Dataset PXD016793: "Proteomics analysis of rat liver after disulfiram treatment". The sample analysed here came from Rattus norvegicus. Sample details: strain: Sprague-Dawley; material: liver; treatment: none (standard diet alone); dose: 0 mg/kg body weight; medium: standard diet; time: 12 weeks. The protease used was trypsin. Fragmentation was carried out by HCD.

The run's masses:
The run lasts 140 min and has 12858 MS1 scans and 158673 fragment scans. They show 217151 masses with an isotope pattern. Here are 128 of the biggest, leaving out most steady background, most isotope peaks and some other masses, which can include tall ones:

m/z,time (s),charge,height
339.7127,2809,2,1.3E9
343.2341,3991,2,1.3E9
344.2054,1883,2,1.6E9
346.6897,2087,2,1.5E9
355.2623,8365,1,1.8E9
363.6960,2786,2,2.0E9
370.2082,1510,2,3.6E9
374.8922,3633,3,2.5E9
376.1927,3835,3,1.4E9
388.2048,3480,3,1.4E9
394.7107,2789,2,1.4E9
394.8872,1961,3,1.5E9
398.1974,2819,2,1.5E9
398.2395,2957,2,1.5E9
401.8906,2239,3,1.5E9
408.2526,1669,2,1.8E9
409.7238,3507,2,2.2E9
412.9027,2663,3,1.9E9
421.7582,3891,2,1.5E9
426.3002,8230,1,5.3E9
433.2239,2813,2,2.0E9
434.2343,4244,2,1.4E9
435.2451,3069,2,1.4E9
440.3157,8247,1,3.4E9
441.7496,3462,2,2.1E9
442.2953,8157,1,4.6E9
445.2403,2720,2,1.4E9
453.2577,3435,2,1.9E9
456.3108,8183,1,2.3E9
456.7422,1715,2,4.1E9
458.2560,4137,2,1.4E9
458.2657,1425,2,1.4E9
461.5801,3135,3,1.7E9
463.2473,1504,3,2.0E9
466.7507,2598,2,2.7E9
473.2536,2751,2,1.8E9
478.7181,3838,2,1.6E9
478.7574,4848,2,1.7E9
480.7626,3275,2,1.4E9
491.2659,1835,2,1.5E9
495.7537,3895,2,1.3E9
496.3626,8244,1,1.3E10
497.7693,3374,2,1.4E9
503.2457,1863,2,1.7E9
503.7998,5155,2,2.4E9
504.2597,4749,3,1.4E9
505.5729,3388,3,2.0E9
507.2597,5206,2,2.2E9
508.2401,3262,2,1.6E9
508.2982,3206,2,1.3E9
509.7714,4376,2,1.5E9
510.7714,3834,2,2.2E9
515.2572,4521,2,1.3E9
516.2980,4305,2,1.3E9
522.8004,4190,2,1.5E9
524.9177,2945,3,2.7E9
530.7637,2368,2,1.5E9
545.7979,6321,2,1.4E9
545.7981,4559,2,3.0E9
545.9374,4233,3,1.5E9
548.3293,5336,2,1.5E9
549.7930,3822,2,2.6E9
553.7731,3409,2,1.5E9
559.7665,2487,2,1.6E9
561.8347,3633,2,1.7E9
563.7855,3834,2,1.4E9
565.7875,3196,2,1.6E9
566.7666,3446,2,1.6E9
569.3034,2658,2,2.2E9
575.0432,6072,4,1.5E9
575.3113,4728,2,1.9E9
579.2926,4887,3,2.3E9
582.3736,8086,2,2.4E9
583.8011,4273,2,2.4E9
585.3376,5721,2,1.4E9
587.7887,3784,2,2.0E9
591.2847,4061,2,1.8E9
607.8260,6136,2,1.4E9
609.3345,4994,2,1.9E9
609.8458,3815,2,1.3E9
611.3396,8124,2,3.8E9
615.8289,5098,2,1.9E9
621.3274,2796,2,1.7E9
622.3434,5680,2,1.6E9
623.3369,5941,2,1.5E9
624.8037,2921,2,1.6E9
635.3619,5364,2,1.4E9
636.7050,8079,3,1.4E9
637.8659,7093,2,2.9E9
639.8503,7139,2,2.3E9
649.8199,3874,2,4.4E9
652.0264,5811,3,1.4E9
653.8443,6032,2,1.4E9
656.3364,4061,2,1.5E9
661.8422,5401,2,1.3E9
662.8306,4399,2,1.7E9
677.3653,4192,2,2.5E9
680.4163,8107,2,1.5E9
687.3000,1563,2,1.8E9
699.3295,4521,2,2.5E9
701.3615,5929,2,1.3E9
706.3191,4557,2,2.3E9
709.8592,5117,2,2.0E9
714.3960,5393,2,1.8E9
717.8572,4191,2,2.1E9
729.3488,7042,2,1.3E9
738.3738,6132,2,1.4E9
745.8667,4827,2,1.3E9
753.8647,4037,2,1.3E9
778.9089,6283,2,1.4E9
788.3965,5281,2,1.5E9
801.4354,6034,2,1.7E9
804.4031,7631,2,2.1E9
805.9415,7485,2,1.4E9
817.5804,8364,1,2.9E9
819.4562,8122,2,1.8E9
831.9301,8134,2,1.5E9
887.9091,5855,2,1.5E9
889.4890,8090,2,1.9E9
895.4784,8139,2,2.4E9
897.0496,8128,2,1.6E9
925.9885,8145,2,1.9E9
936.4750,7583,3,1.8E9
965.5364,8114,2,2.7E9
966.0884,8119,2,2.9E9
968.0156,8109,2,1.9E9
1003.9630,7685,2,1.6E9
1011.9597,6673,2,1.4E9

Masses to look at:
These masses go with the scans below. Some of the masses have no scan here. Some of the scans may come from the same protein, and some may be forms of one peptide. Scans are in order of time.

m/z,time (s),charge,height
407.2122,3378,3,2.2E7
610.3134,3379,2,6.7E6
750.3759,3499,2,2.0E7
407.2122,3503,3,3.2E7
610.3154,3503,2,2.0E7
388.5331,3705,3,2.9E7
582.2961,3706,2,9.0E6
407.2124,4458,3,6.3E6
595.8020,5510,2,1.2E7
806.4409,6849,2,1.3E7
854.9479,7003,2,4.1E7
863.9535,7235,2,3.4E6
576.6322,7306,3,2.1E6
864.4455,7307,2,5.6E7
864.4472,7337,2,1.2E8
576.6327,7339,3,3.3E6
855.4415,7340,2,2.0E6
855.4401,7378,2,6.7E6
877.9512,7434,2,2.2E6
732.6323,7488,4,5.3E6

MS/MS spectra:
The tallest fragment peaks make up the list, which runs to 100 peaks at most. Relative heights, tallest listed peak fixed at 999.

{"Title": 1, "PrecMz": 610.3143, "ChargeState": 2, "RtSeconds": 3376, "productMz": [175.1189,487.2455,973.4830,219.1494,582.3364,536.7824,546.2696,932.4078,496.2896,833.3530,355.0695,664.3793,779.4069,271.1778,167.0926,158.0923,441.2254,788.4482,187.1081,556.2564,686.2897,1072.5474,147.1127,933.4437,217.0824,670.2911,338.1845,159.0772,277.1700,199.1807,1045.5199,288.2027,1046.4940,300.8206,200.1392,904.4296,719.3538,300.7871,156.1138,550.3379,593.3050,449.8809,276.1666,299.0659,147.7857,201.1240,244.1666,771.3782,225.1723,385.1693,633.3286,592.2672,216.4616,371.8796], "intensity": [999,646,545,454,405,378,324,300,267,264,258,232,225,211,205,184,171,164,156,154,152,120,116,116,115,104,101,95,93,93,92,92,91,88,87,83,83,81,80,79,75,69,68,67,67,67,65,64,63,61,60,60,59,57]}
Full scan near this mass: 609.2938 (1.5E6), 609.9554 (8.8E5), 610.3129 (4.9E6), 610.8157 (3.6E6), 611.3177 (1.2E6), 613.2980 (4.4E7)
Call: FVH(+57.02)DNYVIR
Est. probability: 0.90
Protein: Carbamoyl-phosphate synthase [ammonia], mitochondrial (Cps1, P07756)
Peak assignments:
m/z 175.1189: y1 +R
m/z 288.2027: y2 +I
m/z 550.3379: y4 +YV
m/z 664.3793: y5 +N
m/z 779.4069: y6 +D
m/z 973.4830: y7 +H(+57.02)
m/z 487.2455: y7 2+
m/z 1072.5474: y8 +V
m/z 536.7824: y8 2+
m/z 441.2254: b3 +FVH(+57.02)
m/z 556.2564: b4 +D
m/z 670.2911: b5 +N
m/z 833.3530: b6 +Y
m/z 932.4078: b7 +V
m/z 1045.5199: b8 +I
m/z 158.0923: y1-NH3
m/z 271.1778: y2-NH3
m/z 219.1494: a2
m/z 904.4296: a7

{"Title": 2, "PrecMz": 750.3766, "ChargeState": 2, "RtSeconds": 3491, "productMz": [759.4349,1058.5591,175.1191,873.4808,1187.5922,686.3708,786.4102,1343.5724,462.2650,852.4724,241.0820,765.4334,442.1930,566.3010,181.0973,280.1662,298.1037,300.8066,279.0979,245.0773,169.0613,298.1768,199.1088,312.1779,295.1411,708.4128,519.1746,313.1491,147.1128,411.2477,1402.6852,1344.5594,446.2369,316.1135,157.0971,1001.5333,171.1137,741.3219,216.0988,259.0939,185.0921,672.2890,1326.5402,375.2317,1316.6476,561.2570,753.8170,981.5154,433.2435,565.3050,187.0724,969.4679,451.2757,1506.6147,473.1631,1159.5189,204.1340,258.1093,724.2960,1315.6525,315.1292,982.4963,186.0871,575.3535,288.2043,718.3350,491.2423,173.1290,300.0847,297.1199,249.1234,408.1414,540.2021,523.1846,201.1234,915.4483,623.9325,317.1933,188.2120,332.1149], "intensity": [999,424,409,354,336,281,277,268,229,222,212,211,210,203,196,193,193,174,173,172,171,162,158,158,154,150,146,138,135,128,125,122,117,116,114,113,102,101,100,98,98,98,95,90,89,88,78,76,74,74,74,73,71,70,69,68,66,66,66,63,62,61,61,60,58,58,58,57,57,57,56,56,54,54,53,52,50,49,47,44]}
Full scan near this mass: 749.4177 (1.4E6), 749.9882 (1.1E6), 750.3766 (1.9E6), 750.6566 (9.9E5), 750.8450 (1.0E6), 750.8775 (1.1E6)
Call: PSQEGQNPSLSSIR
Est. probability: 0.99
Protein: Carbamoyl-phosphate synthase [ammonia], mitochondrial (Cps1, P07756)
Peak assignments:
m/z 175.1191: y1 +R
m/z 288.2043: y2 +I
m/z 375.2317: y3 +S
m/z 462.2650: y4 +S
m/z 575.3535: y5 +L
m/z 759.4349: y7 +PS
m/z 873.4808: y8 +N
m/z 1001.5333: y9 +Q
m/z 1058.5591: y10 +G
m/z 1187.5922: y11 +E
m/z 1315.6525: y12 +Q
m/z 1402.6852: y13 +S
m/z 185.0921: b2 +PS
m/z 313.1491: b3 +Q
m/z 442.1930: b4 +E
m/z 741.3219: b7 +GQN
m/z 295.1411: b3-H2O
m/z 724.2960: b7-NH3
m/z 157.0971: a2
m/z 280.1662: internal-PSL-H2O
m/z 297.1199: internal-QEG-H2O
m/z 298.1768: internal-PSL
m/z 315.1292: internal-QEG
m/z 1316.6476: y12 13C

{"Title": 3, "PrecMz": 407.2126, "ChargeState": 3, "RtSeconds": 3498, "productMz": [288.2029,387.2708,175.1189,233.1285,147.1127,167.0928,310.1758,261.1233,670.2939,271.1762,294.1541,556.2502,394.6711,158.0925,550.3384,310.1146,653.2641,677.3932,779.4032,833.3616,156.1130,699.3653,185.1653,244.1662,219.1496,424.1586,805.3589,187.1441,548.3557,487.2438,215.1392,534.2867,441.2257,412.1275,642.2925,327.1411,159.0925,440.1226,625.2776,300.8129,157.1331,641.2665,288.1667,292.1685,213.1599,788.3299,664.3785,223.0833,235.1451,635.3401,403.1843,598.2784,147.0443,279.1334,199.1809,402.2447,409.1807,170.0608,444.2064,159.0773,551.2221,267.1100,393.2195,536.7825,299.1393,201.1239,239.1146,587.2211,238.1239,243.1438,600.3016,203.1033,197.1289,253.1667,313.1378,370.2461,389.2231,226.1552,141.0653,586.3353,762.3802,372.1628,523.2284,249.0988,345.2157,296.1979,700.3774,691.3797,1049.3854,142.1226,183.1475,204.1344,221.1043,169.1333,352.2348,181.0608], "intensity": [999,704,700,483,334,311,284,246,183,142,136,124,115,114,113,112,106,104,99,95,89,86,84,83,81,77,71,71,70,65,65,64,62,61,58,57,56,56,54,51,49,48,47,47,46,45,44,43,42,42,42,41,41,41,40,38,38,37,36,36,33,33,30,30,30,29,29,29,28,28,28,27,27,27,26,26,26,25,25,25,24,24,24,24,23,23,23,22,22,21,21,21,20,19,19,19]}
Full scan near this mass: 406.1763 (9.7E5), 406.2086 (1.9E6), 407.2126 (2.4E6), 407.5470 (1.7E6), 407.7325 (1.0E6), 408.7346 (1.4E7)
The same neutral mass as scan 1, in a different charge state, but 2 min later. Recurring here: that scan's b6, y1, y2, y4, y5, y6, y7 2+ and y8 2+.
Call: FVH(+57.02)DNYVIR
Est. probability: 0.90
Protein: Carbamoyl-phosphate synthase [ammonia], mitochondrial (Cps1, P07756)
Peak assignments:
m/z 175.1189: y1 +R
m/z 288.2029: y2 +I
m/z 387.2708: y3 +V
m/z 550.3384: y4 +Y
m/z 664.3785: y5 +N
m/z 779.4032: y6 +D
m/z 487.2438: y7 2+ +H(+57.02)
m/z 536.7825: y8 2+ +V
m/z 441.2257: b3 +FVH(+57.02)
m/z 556.2502: b4 +D
m/z 670.2939: b5 +N
m/z 833.3616: b6 +Y
m/z 158.0925: y1-NH3
m/z 271.1762: y2-NH3
m/z 370.2461: y3-NH3
m/z 762.3802: y6-NH3
m/z 653.2641: b5-NH3
m/z 327.1411: b5-NH3 2+
m/z 219.1496: a2
m/z 805.3589: a6
m/z 185.1653: internal-VI-CO
m/z 213.1599: internal-VI
m/z 294.1541: internal-VH(+57.02)
m/z 310.1146: internal-H(+57.02)D
m/z 409.1807: internal-VH(+57.02)D
m/z 424.1586: internal-H(+57.02)DN
m/z 523.2284: internal-VH(+57.02)DN
m/z 587.2211: internal-H(+57.02)DNY

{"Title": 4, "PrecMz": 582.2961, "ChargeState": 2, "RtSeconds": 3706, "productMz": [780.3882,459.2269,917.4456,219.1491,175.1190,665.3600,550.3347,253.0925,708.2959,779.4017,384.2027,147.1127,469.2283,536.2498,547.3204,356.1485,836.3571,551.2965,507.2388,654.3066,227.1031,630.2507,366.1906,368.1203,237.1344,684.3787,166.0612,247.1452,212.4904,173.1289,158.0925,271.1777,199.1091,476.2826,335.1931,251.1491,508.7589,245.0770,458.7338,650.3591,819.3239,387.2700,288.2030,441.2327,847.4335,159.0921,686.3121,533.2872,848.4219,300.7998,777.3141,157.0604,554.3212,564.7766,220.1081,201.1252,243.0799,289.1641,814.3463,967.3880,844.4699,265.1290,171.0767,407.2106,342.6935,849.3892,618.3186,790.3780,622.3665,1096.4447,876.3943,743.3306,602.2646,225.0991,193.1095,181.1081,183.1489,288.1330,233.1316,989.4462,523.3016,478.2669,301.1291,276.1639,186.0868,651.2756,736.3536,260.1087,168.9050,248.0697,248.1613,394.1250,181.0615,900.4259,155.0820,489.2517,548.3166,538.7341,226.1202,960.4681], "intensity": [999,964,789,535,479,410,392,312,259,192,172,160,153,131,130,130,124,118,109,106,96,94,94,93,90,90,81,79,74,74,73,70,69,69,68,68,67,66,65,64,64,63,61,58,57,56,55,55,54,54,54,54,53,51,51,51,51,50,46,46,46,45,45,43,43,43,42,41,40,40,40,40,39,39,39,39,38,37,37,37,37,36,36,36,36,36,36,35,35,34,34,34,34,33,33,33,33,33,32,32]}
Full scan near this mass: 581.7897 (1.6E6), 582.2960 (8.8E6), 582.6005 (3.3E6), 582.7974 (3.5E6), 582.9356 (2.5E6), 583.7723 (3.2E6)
Relative to scan 1, the neutral mass is about 56.04 Da lighter. Recurring here: that scan's y1, y2 and y4. Moved by the same mass, divided by the ion's charge: that scan's b6 to 777.3141, y7 to 917.4456, y7 2+ to 459.2269, y8 2+ to 508.7589.
Call: FVHDN(+0.98)YVIR
Est. probability: 0.99
Protein: Carbamoyl-phosphate synthase [ammonia], mitochondrial (Cps1, P07756)
Peak assignments:
m/z 175.1190: y1 +R
m/z 288.2030: y2 +I
m/z 387.2700: y3 +V
m/z 550.3347: y4 +Y
m/z 665.3600: y5 +N(+0.98)
m/z 780.3882: y6 +D
m/z 917.4456: y7 +H
m/z 459.2269: y7 2+
m/z 508.7589: y8 2+ +V
m/z 247.1452: b2 +FV
m/z 384.2027: b3 +H
m/z 777.3141: b6 +DN(+0.98)Y
m/z 876.3943: b7 +V
m/z 158.0925: y1-NH3
m/z 271.1777: y2-NH3
m/z 900.4259: y7-NH3
m/z 366.1906: b3-H2O
m/z 219.1491: a2
m/z 225.0991: internal-HD-CO
m/z 237.1344: internal-VH
m/z 253.0925: internal-HD
m/z 368.1203: internal-HDN(+0.98)
m/z 394.1250: internal-DN(+0.98)Y

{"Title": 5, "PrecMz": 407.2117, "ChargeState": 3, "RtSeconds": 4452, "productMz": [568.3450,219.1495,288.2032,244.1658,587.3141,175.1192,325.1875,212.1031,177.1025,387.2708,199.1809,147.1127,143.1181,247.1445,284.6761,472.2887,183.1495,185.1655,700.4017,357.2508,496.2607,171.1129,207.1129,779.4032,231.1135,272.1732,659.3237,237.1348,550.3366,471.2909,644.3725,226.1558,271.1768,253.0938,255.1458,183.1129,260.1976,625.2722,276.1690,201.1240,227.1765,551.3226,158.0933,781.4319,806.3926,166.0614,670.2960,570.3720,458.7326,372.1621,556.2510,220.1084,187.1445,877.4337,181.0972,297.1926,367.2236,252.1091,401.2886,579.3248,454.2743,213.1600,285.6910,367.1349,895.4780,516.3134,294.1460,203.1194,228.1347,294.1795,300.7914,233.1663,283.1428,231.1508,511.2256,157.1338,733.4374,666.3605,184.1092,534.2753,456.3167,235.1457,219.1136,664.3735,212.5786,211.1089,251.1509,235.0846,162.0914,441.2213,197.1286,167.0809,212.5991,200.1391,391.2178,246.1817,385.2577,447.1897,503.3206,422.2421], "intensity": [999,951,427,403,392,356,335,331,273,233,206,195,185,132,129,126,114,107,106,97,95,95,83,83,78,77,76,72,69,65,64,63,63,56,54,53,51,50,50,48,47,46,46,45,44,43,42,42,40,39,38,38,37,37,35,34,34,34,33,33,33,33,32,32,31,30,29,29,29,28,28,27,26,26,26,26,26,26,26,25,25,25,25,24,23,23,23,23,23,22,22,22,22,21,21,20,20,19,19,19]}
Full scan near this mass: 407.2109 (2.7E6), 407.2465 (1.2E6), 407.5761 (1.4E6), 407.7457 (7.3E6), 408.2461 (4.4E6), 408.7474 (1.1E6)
The same neutral mass as scan 1, at another charge, but 18 min later. The peaks in common include scan 1's b3, b4, b5, y1, y2, y4, y5 and y6.
Call: FVH(+57.02)DNYVIR
Est. probability: 0.55
Next best: (+57.02)-FVHDNYVIR 0.20; something unlisted 0.25
Localization is not certain.
Protein: Carbamoyl-phosphate synthase [ammonia], mitochondrial (Cps1, P07756), if the peptide is right
Peak assignments, taking the likeliest candidate:
m/z 175.1192: y1 +R
m/z 288.2032: y2 +I
m/z 387.2708: y3 +V
m/z 550.3366: y4 +Y
m/z 664.3735: y5 +N
m/z 779.4032: y6 +D
m/z 247.1445: b2 +FV
m/z 441.2213: b3 +H(+57.02)
m/z 556.2510: b4 +D
m/z 670.2960: b5 +N
m/z 158.0933: y1-NH3
m/z 271.1768: y2-NH3
m/z 219.1495: a2

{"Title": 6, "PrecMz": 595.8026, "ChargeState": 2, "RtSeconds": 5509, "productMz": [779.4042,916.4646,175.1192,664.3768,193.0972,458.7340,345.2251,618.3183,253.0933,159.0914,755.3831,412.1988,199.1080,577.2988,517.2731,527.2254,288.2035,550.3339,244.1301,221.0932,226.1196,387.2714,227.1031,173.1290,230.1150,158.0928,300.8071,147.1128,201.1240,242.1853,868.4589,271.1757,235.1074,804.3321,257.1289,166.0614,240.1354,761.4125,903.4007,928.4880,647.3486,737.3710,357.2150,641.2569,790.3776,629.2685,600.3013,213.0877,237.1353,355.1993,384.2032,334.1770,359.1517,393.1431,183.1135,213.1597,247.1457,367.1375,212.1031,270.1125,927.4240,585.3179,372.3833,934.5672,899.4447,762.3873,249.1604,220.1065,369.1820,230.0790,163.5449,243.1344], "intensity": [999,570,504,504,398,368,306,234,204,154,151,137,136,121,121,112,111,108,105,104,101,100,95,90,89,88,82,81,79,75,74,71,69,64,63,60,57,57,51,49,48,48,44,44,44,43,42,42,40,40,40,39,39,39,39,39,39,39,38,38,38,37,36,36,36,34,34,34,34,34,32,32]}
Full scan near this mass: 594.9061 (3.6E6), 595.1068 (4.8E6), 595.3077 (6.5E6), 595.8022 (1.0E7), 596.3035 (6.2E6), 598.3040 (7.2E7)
Compared with scan 1, this peptide measures about 29.02 Da lighter. Recurring here: scan 1's y1, y2, y4, y5 and y6. Shifted by that mass: scan 1's b3 to 412.1988, b4 to 527.2254, b6 to 804.3321, b7 to 903.4007.
Call: (+27.99)-FVHDNYVIR
Est. probability: 0.85
Next best: something unlisted 0.15
Protein: Carbamoyl-phosphate synthase [ammonia], mitochondrial (Cps1, P07756)
Peak assignments:
m/z 175.1192: y1 +R
m/z 288.2035: y2 +I
m/z 387.2714: y3 +V
m/z 550.3339: y4 +Y
m/z 664.3768: y5 +N
m/z 779.4042: y6 +D
m/z 916.4646: y7 +H
m/z 458.7340: y7 2+
m/z 412.1988: b3 +(+27.99)-FVH
m/z 527.2254: b4 +D
m/z 804.3321: b6 +NY
m/z 903.4007: b7 +V
m/z 158.0928: y1-NH3
m/z 271.1757: y2-NH3
m/z 647.3486: y5-NH3
m/z 899.4447: y7-NH3
m/z 257.1289: b2-H2O
m/z 247.1457: a2
m/z 384.2032: a3
m/z 213.1597: internal-VI
m/z 230.0790: internal-DN
m/z 237.1353: internal-VH
m/z 253.0933: internal-HD
m/z 367.1375: internal-HDN
m/z 393.1431: internal-DNY

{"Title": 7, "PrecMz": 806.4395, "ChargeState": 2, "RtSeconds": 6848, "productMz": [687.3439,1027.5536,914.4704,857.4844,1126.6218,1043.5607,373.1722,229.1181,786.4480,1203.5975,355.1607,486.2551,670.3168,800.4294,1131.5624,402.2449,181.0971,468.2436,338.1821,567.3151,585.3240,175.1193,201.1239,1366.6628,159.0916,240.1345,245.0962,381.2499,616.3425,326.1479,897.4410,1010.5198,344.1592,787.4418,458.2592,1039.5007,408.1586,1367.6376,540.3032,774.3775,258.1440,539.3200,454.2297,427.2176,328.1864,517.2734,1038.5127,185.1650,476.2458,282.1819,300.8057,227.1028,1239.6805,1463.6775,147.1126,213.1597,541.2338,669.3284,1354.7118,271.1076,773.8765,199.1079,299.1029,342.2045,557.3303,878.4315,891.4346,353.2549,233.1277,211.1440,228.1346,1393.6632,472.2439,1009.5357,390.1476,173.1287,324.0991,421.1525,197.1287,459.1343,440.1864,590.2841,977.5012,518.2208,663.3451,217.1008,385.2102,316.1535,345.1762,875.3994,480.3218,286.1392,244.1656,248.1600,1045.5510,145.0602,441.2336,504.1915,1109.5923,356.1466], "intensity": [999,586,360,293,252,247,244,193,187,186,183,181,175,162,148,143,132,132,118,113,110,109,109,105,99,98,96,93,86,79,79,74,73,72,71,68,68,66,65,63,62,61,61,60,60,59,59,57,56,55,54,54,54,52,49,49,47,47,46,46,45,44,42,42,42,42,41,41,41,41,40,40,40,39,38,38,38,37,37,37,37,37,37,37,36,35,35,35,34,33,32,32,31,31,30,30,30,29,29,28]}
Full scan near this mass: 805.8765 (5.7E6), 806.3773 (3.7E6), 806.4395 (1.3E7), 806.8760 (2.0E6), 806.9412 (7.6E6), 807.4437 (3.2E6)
Call: GSIDLVINLPNNNTK
Est. probability: 0.99
Protein: Carbamoyl-phosphate synthase [ammonia], mitochondrial (Cps1, P07756)
Peak assignments:
m/z 147.1126: y1 +K
m/z 248.1600: y2 +T
m/z 476.2458: y4 +NN
m/z 590.2841: y5 +N
m/z 687.3439: y6 +P
m/z 800.4294: y7 +L
m/z 914.4704: y8 +N
m/z 1027.5536: y9 +I
m/z 1126.6218: y10 +V
m/z 145.0602: b2 +GS
m/z 258.1440: b3 +I
m/z 373.1722: b4 +D
m/z 486.2551: b5 +L
m/z 585.3240: b6 +V
m/z 345.1762: y3-NH3
m/z 669.3284: y6-H2O
m/z 670.3168: y6-NH3
m/z 897.4410: y8-NH3
m/z 1009.5357: y9-H2O
m/z 1010.5198: y9-NH3
m/z 1109.5923: y10-NH3
m/z 240.1345: b3-H2O
m/z 355.1607: b4-H2O
m/z 468.2436: b5-H2O
m/z 567.3151: b6-H2O
m/z 458.2592: a5
m/z 557.3303: a6
m/z 173.1287: internal-SI-CO
m/z 185.1650: internal-LV-CO
m/z 201.1239: internal-SI
m/z 211.1440: internal-LP
m/z 213.1597: internal-LV
m/z 228.1346: internal-IN
m/z 229.1181: internal-ID
m/z 326.1479: internal-PNN
m/z 328.1864: internal-DLV
m/z 342.2045: internal-IDL
m/z 440.1864: internal-PNNN
m/z 541.2338: internal-PNNNT

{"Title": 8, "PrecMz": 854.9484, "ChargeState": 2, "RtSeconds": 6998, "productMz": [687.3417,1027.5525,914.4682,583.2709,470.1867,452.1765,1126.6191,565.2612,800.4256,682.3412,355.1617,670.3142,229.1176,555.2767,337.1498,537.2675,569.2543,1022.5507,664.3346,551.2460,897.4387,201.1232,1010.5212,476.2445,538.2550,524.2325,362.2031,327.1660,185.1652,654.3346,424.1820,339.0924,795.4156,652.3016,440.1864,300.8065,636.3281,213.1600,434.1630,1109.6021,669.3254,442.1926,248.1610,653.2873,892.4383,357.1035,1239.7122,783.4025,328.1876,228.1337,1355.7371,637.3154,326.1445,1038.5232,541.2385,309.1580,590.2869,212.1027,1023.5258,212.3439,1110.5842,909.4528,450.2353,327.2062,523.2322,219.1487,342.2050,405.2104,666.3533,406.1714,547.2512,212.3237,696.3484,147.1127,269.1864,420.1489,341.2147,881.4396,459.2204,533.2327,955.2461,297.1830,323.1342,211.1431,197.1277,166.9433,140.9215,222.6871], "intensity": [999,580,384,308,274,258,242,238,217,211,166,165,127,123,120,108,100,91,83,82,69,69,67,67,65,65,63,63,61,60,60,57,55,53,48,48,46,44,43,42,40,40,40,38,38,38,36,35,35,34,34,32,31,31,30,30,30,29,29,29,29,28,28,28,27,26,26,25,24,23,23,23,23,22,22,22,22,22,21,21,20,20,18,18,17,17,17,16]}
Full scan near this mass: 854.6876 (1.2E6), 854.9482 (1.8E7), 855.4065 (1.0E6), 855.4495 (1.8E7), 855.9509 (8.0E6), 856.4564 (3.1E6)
Compared with scan 7, this peptide measures about 97.02 Da heavier. Shared peaks include that scan's y2, y4, y5, y6, y7, y8, y9 and y10. Moved by the same mass: scan 7's b3 to 355.1617 (b4 here), b4 to 470.1867 (b5 here), b5 to 583.2709 (b6 here), b6 to 682.3412 (b7 here).
Call: D(-18.01)GSIDLVINLPNNNTK
Est. probability: 0.65
Next best: DGS(-18.01)IDLVINLPNNNTK 0.20; something unlisted 0.15
Localization is not certain.
Protein: Carbamoyl-phosphate synthase [ammonia], mitochondrial (Cps1, P07756)
Peak assignments, taking the likeliest candidate:
m/z 147.1127: y1 +K
m/z 248.1610: y2 +T
m/z 362.2031: y3 +N
m/z 476.2445: y4 +N
m/z 590.2869: y5 +N
m/z 687.3417: y6 +P
m/z 800.4256: y7 +L
m/z 914.4682: y8 +N
m/z 1027.5525: y9 +I
m/z 1126.6191: y10 +V
m/z 1239.7122: y11 +L
m/z 355.1617: b4
m/z 470.1867: b5 +D
m/z 583.2709: b6 +L
m/z 682.3412: b7 +V
m/z 795.4156: b8 +I
m/z 1022.5507: b10 +NL
m/z 459.2204: y4-NH3
m/z 669.3254: y6-H2O
m/z 670.3142: y6-NH3
m/z 783.4025: y7-NH3
m/z 897.4387: y8-NH3
m/z 1010.5212: y9-NH3
m/z 1109.6021: y10-NH3
m/z 337.1498: b4-H2O
m/z 452.1765: b5-H2O
m/z 565.2612: b6-H2O
m/z 664.3346: b7-H2O
m/z 892.4383: b9-NH3
m/z 327.1660: a4
m/z 442.1926: a5
m/z 555.2767: a6
m/z 185.1652: internal-LV-CO
m/z 201.1232: internal-SI
m/z 211.1431: internal-LP
m/z 212.1027: internal-PN
m/z 213.1600: internal-LV
m/z 228.1337: internal-IN
m/z 229.1176: internal-ID
m/z 326.1445: internal-PNN
m/z 328.1876: internal-DLV
m/z 342.2050: internal-IDL
m/z 440.1864: internal-PNNN
m/z 541.2385: internal-PNNNT

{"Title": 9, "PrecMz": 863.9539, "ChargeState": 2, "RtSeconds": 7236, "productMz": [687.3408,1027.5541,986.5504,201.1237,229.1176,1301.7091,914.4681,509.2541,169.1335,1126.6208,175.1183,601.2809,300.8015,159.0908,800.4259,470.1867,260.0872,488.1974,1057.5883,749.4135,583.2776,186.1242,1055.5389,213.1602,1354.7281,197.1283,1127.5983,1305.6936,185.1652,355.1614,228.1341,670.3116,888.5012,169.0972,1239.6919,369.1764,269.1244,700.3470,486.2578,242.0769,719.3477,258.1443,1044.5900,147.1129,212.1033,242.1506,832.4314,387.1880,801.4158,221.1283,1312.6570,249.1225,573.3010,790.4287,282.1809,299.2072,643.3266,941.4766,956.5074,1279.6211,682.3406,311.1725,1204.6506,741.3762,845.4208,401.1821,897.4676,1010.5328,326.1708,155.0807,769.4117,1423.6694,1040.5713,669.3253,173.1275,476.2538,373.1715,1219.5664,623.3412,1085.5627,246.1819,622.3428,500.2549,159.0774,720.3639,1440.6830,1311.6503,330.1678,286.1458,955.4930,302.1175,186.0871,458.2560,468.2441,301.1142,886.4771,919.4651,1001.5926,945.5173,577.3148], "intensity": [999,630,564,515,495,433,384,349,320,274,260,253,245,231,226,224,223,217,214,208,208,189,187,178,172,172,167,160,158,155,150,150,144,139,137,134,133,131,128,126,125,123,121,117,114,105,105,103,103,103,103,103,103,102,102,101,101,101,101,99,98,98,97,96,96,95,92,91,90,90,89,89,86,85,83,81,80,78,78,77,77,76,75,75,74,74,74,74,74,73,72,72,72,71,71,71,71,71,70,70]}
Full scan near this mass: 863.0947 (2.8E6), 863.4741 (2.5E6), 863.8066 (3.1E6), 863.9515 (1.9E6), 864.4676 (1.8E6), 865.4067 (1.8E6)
Compared with scan 7, the neutral mass is about 115.03 Da heavier. Shared peaks include scan 7's y1, y6, y7, y8, y9 and y10. Moved by the same mass: that scan's b2 to 260.0872 (b3 here), b3 to 373.1715 (b4 here), b4 to 488.1974 (b5 here), b5 to 601.2809 (b6 here), b6 to 700.3470 (b7 here).
Call: DGSIDLVINLPNNNTK
Est. probability: 0.99
Protein: Carbamoyl-phosphate synthase [ammonia], mitochondrial (Cps1, P07756)
Peak assignments:
m/z 147.1129: y1 +K
m/z 687.3408: y6
m/z 800.4259: y7 +L
m/z 914.4681: y8 +N
m/z 1027.5541: y9 +I
m/z 1126.6208: y10 +V
m/z 1239.6919: y11 +L
m/z 1354.7281: y12 +D
m/z 260.0872: b3 +DGS
m/z 373.1715: b4 +I
m/z 488.1974: b5 +D
m/z 601.2809: b6 +L
m/z 700.3470: b7 +V
m/z 1040.5713: b10 +INL
m/z 669.3253: y6-H2O
m/z 670.3116: y6-NH3
m/z 1010.5328: y9-NH3
m/z 769.4117: y14-NH3 2+
m/z 242.0769: b3-H2O
m/z 355.1614: b4-H2O
m/z 470.1867: b5-H2O
m/z 583.2776: b6-H2O
m/z 682.3406: b7-H2O
m/z 258.1443: internal-GSI

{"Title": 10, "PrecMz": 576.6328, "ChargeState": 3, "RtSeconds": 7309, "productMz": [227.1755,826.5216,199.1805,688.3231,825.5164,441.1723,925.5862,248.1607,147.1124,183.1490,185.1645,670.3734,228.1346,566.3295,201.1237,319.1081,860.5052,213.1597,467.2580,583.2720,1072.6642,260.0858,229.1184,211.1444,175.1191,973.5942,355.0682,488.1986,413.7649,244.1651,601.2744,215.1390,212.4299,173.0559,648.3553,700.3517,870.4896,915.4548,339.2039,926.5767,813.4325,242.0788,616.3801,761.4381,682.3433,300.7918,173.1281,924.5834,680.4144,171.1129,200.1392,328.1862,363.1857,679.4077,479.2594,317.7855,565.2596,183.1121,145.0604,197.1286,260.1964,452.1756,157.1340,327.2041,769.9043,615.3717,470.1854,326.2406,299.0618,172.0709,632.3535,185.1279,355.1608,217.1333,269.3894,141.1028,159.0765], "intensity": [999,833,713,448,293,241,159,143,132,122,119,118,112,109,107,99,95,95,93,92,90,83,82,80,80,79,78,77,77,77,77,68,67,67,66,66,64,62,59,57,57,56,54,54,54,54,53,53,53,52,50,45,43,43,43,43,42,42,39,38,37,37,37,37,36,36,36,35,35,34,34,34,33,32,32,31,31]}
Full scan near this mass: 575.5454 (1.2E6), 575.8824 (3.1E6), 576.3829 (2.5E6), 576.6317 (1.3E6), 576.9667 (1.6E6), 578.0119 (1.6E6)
Relative to scan 9, this peptide measures about 0.98 Da heavier. Shared peaks include that scan's b3, b5, b6, b7 and y1. Moved by the same mass: that scan's y6 to 688.3231, y8 to 915.4548.
Call: DGSIDLVINLPNNN(+0.98)TK
Est. probability: 0.90
Next best: DGSIDLVINLPN(+0.98)NNTK 0.05
Localization is not certain.
Protein: Carbamoyl-phosphate synthase [ammonia], mitochondrial (Cps1, P07756)
Peak assignments, taking the likeliest candidate:
m/z 147.1124: y1 +K
m/z 248.1607: y2 +T
m/z 363.1857: y3 +N(+0.98)
m/z 688.3231: y6 +PNN
m/z 915.4548: y8 +NL
m/z 173.0559: b2 +DG
m/z 260.0858: b3 +S
m/z 488.1986: b5 +ID
m/z 601.2744: b6 +L
m/z 700.3517: b7 +V
m/z 813.4325: b8 +I
m/z 769.9043: y14-NH3 2+
m/z 242.0788: b3-H2O
m/z 355.1608: b4-H2O
m/z 470.1854: b5-H2O
m/z 583.2720: b6-H2O
m/z 682.3433: b7-H2O
m/z 145.0604: a2

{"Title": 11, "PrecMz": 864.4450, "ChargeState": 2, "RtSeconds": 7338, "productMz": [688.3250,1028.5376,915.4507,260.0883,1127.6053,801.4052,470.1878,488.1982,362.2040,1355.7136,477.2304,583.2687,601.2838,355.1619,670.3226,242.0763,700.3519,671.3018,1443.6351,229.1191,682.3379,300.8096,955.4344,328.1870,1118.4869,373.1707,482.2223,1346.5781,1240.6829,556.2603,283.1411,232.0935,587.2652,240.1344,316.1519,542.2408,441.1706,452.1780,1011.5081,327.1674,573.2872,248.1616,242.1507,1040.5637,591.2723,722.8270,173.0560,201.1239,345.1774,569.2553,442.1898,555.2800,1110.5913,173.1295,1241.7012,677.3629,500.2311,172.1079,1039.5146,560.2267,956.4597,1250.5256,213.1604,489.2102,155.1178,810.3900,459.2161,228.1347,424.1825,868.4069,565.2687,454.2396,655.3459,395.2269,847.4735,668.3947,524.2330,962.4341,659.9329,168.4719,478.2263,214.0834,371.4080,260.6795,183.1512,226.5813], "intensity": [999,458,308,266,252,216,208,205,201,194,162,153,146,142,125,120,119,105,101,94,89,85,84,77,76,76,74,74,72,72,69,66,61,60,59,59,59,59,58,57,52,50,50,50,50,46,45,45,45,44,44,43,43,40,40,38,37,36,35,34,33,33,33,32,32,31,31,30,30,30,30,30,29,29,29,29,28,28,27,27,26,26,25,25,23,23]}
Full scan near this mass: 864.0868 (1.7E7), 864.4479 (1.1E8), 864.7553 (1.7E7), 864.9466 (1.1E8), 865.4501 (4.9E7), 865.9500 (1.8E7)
The same neutral mass as scan 10, at another charge and at about the same time. A modification may sit on another residue here, which would move the fragments between the two sites. The peaks in common include that scan's b2, b3, b5, b6, b7, y2, y6 and y8.
Call: DGSIDLVINLPNN(+0.98)NTK
Est. probability: 0.95
Protein: Carbamoyl-phosphate synthase [ammonia], mitochondrial (Cps1, P07756)
Peak assignments:
m/z 248.1616: y2 +TK
m/z 362.2040: y3 +N
m/z 477.2304: y4 +N(+0.98)
m/z 591.2723: y5 +N
m/z 688.3250: y6 +P
m/z 801.4052: y7 +L
m/z 915.4507: y8 +N
m/z 1028.5376: y9 +I
m/z 1127.6053: y10 +V
m/z 1240.6829: y11 +L
m/z 1355.7136: y12 +D
m/z 173.0560: b2 +DG
m/z 260.0883: b3 +S
m/z 373.1707: b4 +I
m/z 488.1982: b5 +D
m/z 601.2838: b6 +L
m/z 700.3519: b7 +V
m/z 1040.5637: b10 +INL
m/z 345.1774: y3-NH3
m/z 459.2161: y4-H2O
m/z 670.3226: y6-H2O
m/z 671.3018: y6-NH3
m/z 1011.5081: y9-NH3
m/z 1110.5913: y10-NH3
m/z 242.0763: b3-H2O
m/z 355.1619: b4-H2O
m/z 470.1878: b5-H2O
m/z 583.2687: b6-H2O
m/z 682.3379: b7-H2O
m/z 232.0935: a3
m/z 573.2872: a6
m/z 173.1295: internal-SI-CO
m/z 201.1239: internal-SI
m/z 213.1604: internal-LV
m/z 228.1347: internal-IN
m/z 229.1191: internal-ID
m/z 316.1519: internal-SID
m/z 328.1870: internal-DLV
m/z 441.1706: internal-PNN(+0.98)N

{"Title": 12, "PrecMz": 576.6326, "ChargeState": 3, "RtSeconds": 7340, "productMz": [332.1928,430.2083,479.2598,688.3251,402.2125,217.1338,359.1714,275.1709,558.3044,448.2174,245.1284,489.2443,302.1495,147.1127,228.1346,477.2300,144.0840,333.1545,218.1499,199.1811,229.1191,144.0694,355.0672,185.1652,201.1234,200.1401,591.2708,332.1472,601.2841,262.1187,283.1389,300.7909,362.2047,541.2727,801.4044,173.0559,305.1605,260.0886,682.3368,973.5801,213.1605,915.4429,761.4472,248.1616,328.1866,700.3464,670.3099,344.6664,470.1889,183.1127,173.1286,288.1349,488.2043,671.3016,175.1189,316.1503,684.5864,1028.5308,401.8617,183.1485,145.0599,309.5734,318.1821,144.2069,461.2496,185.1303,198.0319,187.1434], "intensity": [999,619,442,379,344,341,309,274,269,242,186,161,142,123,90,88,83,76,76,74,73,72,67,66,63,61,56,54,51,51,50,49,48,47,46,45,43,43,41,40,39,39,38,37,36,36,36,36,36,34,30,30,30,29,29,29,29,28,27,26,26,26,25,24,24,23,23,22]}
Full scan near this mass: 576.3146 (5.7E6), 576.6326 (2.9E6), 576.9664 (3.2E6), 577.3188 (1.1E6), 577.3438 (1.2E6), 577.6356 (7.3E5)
The same neutral mass as scan 11, at another charge and at about the same time. The peaks in common include that scan's y2, y3, y4, y5, y6, y7, y8 and y9.
Call: DGSIDLVINLPNN(+0.98)NTK
Est. probability: 0.90
Protein: Carbamoyl-phosphate synthase [ammonia], mitochondrial (Cps1, P07756)
Peak assignments:
m/z 147.1127: y1 +K
m/z 248.1616: y2 +T
m/z 362.2047: y3 +N
m/z 477.2300: y4 +N(+0.98)
m/z 591.2708: y5 +N
m/z 688.3251: y6 +P
m/z 344.6664: y6 2+
m/z 801.4044: y7 +L
m/z 915.4429: y8 +N
m/z 1028.5308: y9 +I
m/z 173.0559: b2 +DG
m/z 260.0886: b3 +S
m/z 488.2043: b5 +ID
m/z 601.2841: b6 +L
m/z 700.3464: b7 +V
m/z 670.3099: y6-H2O
m/z 671.3016: y6-NH3
m/z 470.1889: b5-H2O
m/z 682.3368: b7-H2O
m/z 145.0599: a2

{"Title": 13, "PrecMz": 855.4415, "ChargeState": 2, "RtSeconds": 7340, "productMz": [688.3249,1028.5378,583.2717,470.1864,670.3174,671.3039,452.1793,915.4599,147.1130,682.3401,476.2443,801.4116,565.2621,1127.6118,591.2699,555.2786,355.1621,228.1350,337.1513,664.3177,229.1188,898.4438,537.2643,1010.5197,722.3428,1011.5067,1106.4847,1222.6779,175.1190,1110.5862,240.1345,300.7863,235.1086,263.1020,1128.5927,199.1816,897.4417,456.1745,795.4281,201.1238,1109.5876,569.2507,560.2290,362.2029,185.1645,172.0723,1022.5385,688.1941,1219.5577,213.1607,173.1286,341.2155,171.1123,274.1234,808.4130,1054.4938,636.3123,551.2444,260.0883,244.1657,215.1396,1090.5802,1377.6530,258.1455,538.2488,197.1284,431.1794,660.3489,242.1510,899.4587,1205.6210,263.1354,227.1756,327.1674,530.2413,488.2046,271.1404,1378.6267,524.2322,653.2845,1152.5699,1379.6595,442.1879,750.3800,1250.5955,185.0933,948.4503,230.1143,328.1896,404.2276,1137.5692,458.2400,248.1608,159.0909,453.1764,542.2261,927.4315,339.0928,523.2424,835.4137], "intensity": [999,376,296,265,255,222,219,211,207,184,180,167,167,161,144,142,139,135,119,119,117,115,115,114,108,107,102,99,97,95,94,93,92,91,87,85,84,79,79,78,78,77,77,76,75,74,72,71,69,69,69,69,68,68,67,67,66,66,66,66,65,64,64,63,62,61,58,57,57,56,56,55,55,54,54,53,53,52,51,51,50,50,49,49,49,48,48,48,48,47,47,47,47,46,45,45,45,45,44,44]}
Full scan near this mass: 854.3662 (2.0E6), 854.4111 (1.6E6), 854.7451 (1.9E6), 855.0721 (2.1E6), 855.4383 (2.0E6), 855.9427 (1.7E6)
Compared with scan 9, the neutral mass is about 17.02 Da lighter. The peaks in common include that scan's b3, b5 and y1. Moved by the same mass: that scan's y6 to 670.3174, y8 to 897.4417, y9 to 1010.5197, y10 to 1109.5876, y11 to 1222.6779.
Call: DGSIDLVINLPN(-17.03)NNTK
Est. probability: 0.65
Next best: DGSIDLVINLPNN(-17.03)NTK 0.05; something unlisted 0.30
Localization is not certain.
Protein: Carbamoyl-phosphate synthase [ammonia], mitochondrial (Cps1, P07756), if the peptide is right
Peak assignments, taking the likeliest candidate:
m/z 147.1130: y1 +K
m/z 248.1608: y2 +T
m/z 362.2029: y3 +N
m/z 476.2443: y4 +N
m/z 670.3174: y6 +PN(-17.03)
m/z 897.4417: y8 +NL
m/z 1010.5197: y9 +I
m/z 1109.5876: y10 +V
m/z 1222.6779: y11 +L
m/z 260.0883: b3 +DGS
m/z 488.2046: b5 +ID
m/z 458.2400: y4-H2O
m/z 653.2845: y6-NH3
m/z 660.3489: y12-H2O 2+
m/z 355.1621: b4-H2O
m/z 470.1864: b5-H2O
m/z 583.2717: b6-H2O
m/z 682.3401: b7-H2O
m/z 795.4281: b8-H2O
m/z 1022.5385: b10-H2O
m/z 240.1345: internal-GSI-H2O
m/z 258.1455: internal-GSI
m/z 341.2155: internal-INL
m/z 1110.5862: y10 13C

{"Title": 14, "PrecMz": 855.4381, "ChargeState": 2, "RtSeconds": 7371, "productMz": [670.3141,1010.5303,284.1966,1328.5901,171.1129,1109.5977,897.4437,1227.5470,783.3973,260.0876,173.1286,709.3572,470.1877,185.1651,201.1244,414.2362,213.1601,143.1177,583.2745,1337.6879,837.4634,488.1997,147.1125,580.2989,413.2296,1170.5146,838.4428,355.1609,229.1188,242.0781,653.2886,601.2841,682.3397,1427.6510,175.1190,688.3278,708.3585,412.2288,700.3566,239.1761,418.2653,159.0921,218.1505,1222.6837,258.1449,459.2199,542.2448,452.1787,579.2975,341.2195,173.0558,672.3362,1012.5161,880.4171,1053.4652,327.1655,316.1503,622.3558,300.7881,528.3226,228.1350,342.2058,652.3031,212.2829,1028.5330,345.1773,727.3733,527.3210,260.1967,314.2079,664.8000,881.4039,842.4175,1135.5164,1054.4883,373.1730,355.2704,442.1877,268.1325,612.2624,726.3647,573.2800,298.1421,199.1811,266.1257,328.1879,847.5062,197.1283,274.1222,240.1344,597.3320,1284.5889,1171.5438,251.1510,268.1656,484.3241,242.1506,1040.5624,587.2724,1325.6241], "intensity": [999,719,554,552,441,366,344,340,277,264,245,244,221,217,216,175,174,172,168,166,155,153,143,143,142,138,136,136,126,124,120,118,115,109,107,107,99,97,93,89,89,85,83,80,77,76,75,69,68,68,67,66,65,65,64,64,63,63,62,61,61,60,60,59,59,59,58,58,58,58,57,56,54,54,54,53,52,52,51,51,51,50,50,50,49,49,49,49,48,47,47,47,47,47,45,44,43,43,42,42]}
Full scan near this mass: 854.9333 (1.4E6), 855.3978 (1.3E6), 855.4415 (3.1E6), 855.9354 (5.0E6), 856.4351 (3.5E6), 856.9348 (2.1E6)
Against scan 9, the neutral mass is about 17.03 Da lighter. The peaks in common include scan 9's b3, b4, b5, b6, b7, b10 and y1. Shifted by that mass: scan 9's y6 to 670.3141, y7 to 783.3973, y8 to 897.4437, y9 to 1010.5303, y10 to 1109.5977.
Call: DGSIDLVINLPNNN(-17.03)TK
Est. probability: 0.60
Next best: DGSIDLVINLPNN(-17.03)NTK 0.10; something unlisted 0.30
Localization is not certain.
Protein: Carbamoyl-phosphate synthase [ammonia], mitochondrial (Cps1, P07756), if the peptide is right
Peak assignments, taking the likeliest candidate:
m/z 147.1125: y1 +K
m/z 345.1773: y3 +N(-17.03)T
m/z 459.2199: y4 +N
m/z 670.3141: y6 +PN
m/z 783.3973: y7 +L
m/z 897.4437: y8 +N
m/z 1010.5303: y9 +I
m/z 1109.5977: y10 +V
m/z 1222.6837: y11 +L
m/z 173.0558: b2 +DG
m/z 260.0876: b3 +S
m/z 373.1730: b4 +I
m/z 488.1997: b5 +D
m/z 601.2841: b6 +L
m/z 700.3566: b7 +V
m/z 1040.5624: b10 +INL
m/z 327.1655: y3-H2O
m/z 652.3031: y6-H2O
m/z 653.2886: y6-NH3
m/z 880.4171: y8-NH3
m/z 242.0781: b3-H2O
m/z 355.1609: b4-H2O
m/z 470.1877: b5-H2O
m/z 583.2745: b6-H2O
m/z 682.3397: b7-H2O
m/z 173.1286: internal-SI-CO
m/z 185.1651: internal-LV-CO
m/z 201.1244: internal-SI
m/z 213.1601: internal-LV
m/z 228.1350: internal-IN
m/z 229.1188: internal-ID
m/z 240.1344: internal-GSI-H2O
m/z 258.1449: internal-GSI
m/z 298.1421: internal-SID-H2O
m/z 316.1503: internal-SID
m/z 328.1879: internal-DLV
m/z 341.2195: internal-INL

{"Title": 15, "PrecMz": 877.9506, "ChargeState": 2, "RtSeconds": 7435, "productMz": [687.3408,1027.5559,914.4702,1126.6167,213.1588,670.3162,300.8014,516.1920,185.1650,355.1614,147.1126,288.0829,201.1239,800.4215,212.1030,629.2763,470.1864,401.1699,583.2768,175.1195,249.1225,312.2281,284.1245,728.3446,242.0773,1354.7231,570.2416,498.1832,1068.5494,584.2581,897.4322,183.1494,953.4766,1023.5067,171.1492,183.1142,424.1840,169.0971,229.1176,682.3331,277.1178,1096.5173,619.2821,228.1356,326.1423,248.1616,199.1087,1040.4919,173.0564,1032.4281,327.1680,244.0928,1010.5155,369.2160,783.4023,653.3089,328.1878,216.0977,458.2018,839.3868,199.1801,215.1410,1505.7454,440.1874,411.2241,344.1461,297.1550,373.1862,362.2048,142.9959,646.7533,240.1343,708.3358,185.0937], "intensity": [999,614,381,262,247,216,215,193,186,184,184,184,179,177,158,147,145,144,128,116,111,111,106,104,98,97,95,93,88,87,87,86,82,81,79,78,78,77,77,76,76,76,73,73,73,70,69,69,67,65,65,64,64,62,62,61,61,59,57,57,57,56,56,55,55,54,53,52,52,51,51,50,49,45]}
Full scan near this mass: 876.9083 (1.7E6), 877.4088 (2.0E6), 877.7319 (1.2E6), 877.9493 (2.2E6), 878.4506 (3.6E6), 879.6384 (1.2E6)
Compared with scan 9, this peptide measures about 27.99 Da heavier. The peaks in common include that scan's y1, y6, y7, y8, y9, y10 and y12. Moved by the same mass: that scan's b3 to 288.0829, b4 to 401.1699, b5 to 516.1920, b6 to 629.2763, b7 to 728.3446.
Call: DGS(+27.99)IDLVINLPNNNTK
Est. probability: 0.70
Next best: (+27.99)-DGSIDLVINLPNNNTK 0.20
Localization is not certain.
Protein: Carbamoyl-phosphate synthase [ammonia], mitochondrial (Cps1, P07756)
Peak assignments, taking the likeliest candidate:
m/z 147.1126: y1 +K
m/z 248.1616: y2 +T
m/z 362.2048: y3 +N
m/z 687.3408: y6 +PNN
m/z 800.4215: y7 +L
m/z 914.4702: y8 +N
m/z 1027.5559: y9 +I
m/z 1126.6167: y10 +V
m/z 1354.7231: y12 +DL
m/z 173.0564: b2 +DG
m/z 288.0829: b3 +S(+27.99)
m/z 401.1699: b4 +I
m/z 516.1920: b5 +D
m/z 629.2763: b6 +L
m/z 728.3446: b7 +V
m/z 1068.5494: b10 +INL
m/z 670.3162: y6-NH3
m/z 783.4023: y7-NH3
m/z 897.4322: y8-NH3
m/z 1010.5155: y9-NH3
m/z 498.1832: b5-H2O
m/z 185.1650: internal-LV-CO
m/z 201.1239: internal-S(+27.99)I-CO
m/z 212.1030: internal-PN
m/z 213.1588: internal-LV
m/z 216.0977: internal-NT
m/z 228.1356: internal-IN
m/z 229.1176: internal-S(+27.99)I
m/z 328.1878: internal-DLV
m/z 344.1461: internal-S(+27.99)ID
m/z 440.1874: internal-PNNN

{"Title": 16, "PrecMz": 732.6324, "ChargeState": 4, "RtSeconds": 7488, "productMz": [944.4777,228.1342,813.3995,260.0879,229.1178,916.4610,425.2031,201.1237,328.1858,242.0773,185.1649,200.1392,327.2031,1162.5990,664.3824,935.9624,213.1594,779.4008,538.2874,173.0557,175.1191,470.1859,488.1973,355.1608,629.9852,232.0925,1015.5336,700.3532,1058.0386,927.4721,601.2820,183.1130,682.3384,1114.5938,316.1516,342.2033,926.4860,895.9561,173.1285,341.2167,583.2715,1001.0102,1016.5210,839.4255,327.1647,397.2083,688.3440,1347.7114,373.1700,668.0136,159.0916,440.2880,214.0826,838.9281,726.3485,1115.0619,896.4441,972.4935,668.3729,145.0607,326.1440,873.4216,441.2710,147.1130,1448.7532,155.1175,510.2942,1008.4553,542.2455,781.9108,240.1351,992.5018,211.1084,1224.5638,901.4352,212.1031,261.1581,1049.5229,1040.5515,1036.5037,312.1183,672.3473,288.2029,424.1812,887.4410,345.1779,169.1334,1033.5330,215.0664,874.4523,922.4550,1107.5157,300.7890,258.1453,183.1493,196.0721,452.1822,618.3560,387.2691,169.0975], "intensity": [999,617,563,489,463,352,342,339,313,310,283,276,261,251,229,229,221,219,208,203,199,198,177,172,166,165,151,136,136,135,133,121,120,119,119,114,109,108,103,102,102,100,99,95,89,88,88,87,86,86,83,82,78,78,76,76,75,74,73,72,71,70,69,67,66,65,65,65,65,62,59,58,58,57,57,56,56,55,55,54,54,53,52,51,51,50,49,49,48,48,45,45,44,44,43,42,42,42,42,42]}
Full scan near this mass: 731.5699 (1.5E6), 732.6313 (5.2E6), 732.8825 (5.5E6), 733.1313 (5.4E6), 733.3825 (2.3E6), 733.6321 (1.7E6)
Against scan 9, the neutral mass is about 1200.61 Da heavier. Shared peaks include scan 9's b3, b4, b5, b6, b7 and b10. Shifted by that mass: that scan's y1 to 1347.7114 (y10 here).
Call: DGSIDLVINLPNNNTK(+57.02)FVHDNYVIR
Est. probability: 0.75
Next best: something unlisted 0.25
Protein: Carbamoyl-phosphate synthase [ammonia], mitochondrial (Cps1, P07756), if the peptide is right
Peak assignments:
m/z 175.1191: y1 +R
m/z 288.2029: y2 +I
m/z 387.2691: y3 +V
m/z 664.3824: y5 +NY
m/z 779.4008: y6 +D
m/z 916.4610: y7 +H
m/z 1015.5336: y8 +V
m/z 1162.5990: y9 +F
m/z 1347.7114: y10 +K(+57.02)
m/z 1448.7532: y11 +T
m/z 781.9108: y12 2+ +N
m/z 838.9281: y13 2+ +N
m/z 895.9561: y14 2+ +N
m/z 944.4777: y15 2+ +P
m/z 629.9852: y15 3+
m/z 1001.0102: y16 2+ +L
m/z 1058.0386: y17 2+ +N
m/z 1114.5938: y18 2+ +I
m/z 173.0557: b2 +DG
m/z 260.0879: b3 +S
m/z 373.1700: b4 +I
m/z 488.1973: b5 +D
m/z 601.2820: b6 +L
m/z 700.3532: b7 +V
m/z 927.4721: b9 +IN
m/z 1040.5515: b10 +L
m/z 887.4410: y14-NH3 2+
m/z 935.9624: y15-NH3 2+
m/z 992.5018: y16-NH3 2+
m/z 1049.5229: y17-NH3 2+
m/z 242.0773: b3-H2O
m/z 355.1608: b4-H2O
m/z 470.1859: b5-H2O
m/z 583.2715: b6-H2O
m/z 682.3384: b7-H2O
m/z 874.4523: b16-H2O 2+
m/z 145.0607: a2
m/z 232.0925: a3
m/z 345.1779: a4
m/z 173.1285: internal-SI-CO
m/z 183.1130: internal-SI-H2O
m/z 185.1649: internal-LV-CO
m/z 200.1392: internal-IN-CO
m/z 201.1237: internal-SI
m/z 212.1031: internal-PN
m/z 213.1594: internal-LV
m/z 228.1342: internal-IN
m/z 229.1178: internal-ID
m/z 240.1351: internal-GSI-H2O
m/z 258.1453: internal-GSI
m/z 316.1516: internal-SID
m/z 326.1440: internal-PNN
m/z 327.2031: internal-VIN
m/z 328.1858: internal-DLV
m/z 341.2167: internal-INL
m/z 342.2033: internal-IDL
m/z 440.2880: internal-LVIN
m/z 441.2710: internal-IDLV
m/z 726.3485: internal-PNNNTK(+57.02)
m/z 839.4255: y13 2+ 13C

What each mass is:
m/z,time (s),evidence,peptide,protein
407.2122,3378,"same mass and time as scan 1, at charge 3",FVH(+57.02)DNYVIR,Cps1
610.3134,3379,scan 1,FVH(+57.02)DNYVIR,Cps1
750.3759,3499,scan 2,PSQEGQNPSLSSIR,Cps1
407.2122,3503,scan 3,FVH(+57.02)DNYVIR,Cps1
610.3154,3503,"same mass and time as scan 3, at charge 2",FVH(+57.02)DNYVIR,Cps1
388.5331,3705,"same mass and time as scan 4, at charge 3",FVHDN(+0.98)YVIR,Cps1
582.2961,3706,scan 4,FVHDN(+0.98)YVIR,Cps1
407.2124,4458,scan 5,FVH(+57.02)DNYVIR (uncertain),"Cps1, if the peptide is right"
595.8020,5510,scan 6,(+27.99)-FVHDNYVIR,Cps1
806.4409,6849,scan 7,GSIDLVINLPNNNTK,Cps1
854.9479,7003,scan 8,D(-18.01)GSIDLVINLPNNNTK (site uncertain),Cps1
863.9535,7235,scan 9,DGSIDLVINLPNNNTK,Cps1
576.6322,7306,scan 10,DGSIDLVINLPNNN(+0.98)TK (site uncertain),Cps1
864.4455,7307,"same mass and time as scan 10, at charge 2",DGSIDLVINLPNNN(+0.98)TK (site uncertain),Cps1
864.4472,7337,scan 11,DGSIDLVINLPNN(+0.98)NTK,Cps1
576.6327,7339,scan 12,DGSIDLVINLPNN(+0.98)NTK,Cps1
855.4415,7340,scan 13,DGSIDLVINLPN(-17.03)NNTK (uncertain),"Cps1, if the peptide is right"
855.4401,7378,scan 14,DGSIDLVINLPNNN(-17.03)TK (uncertain),"Cps1, if the peptide is right"
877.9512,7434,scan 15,DGS(+27.99)IDLVINLPNNNTK (site uncertain),Cps1
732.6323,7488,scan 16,DGSIDLVINLPNNNTK(+57.02)FVHDNYVIR (uncertain),"Cps1, if the peptide is right"

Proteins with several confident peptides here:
- Scans 1, 2, 3, 4, 6, 7, 8, 9, 10, 11, 12 and 15: 4 peptides of Carbamoyl-phosphate synthase [ammonia], mitochondrial (Cps1, P07756). These scans cover residues 1411-1424 and 1429-1453 of its 1500 residues. Scans 5, 13, 14 and 16 may belong here too.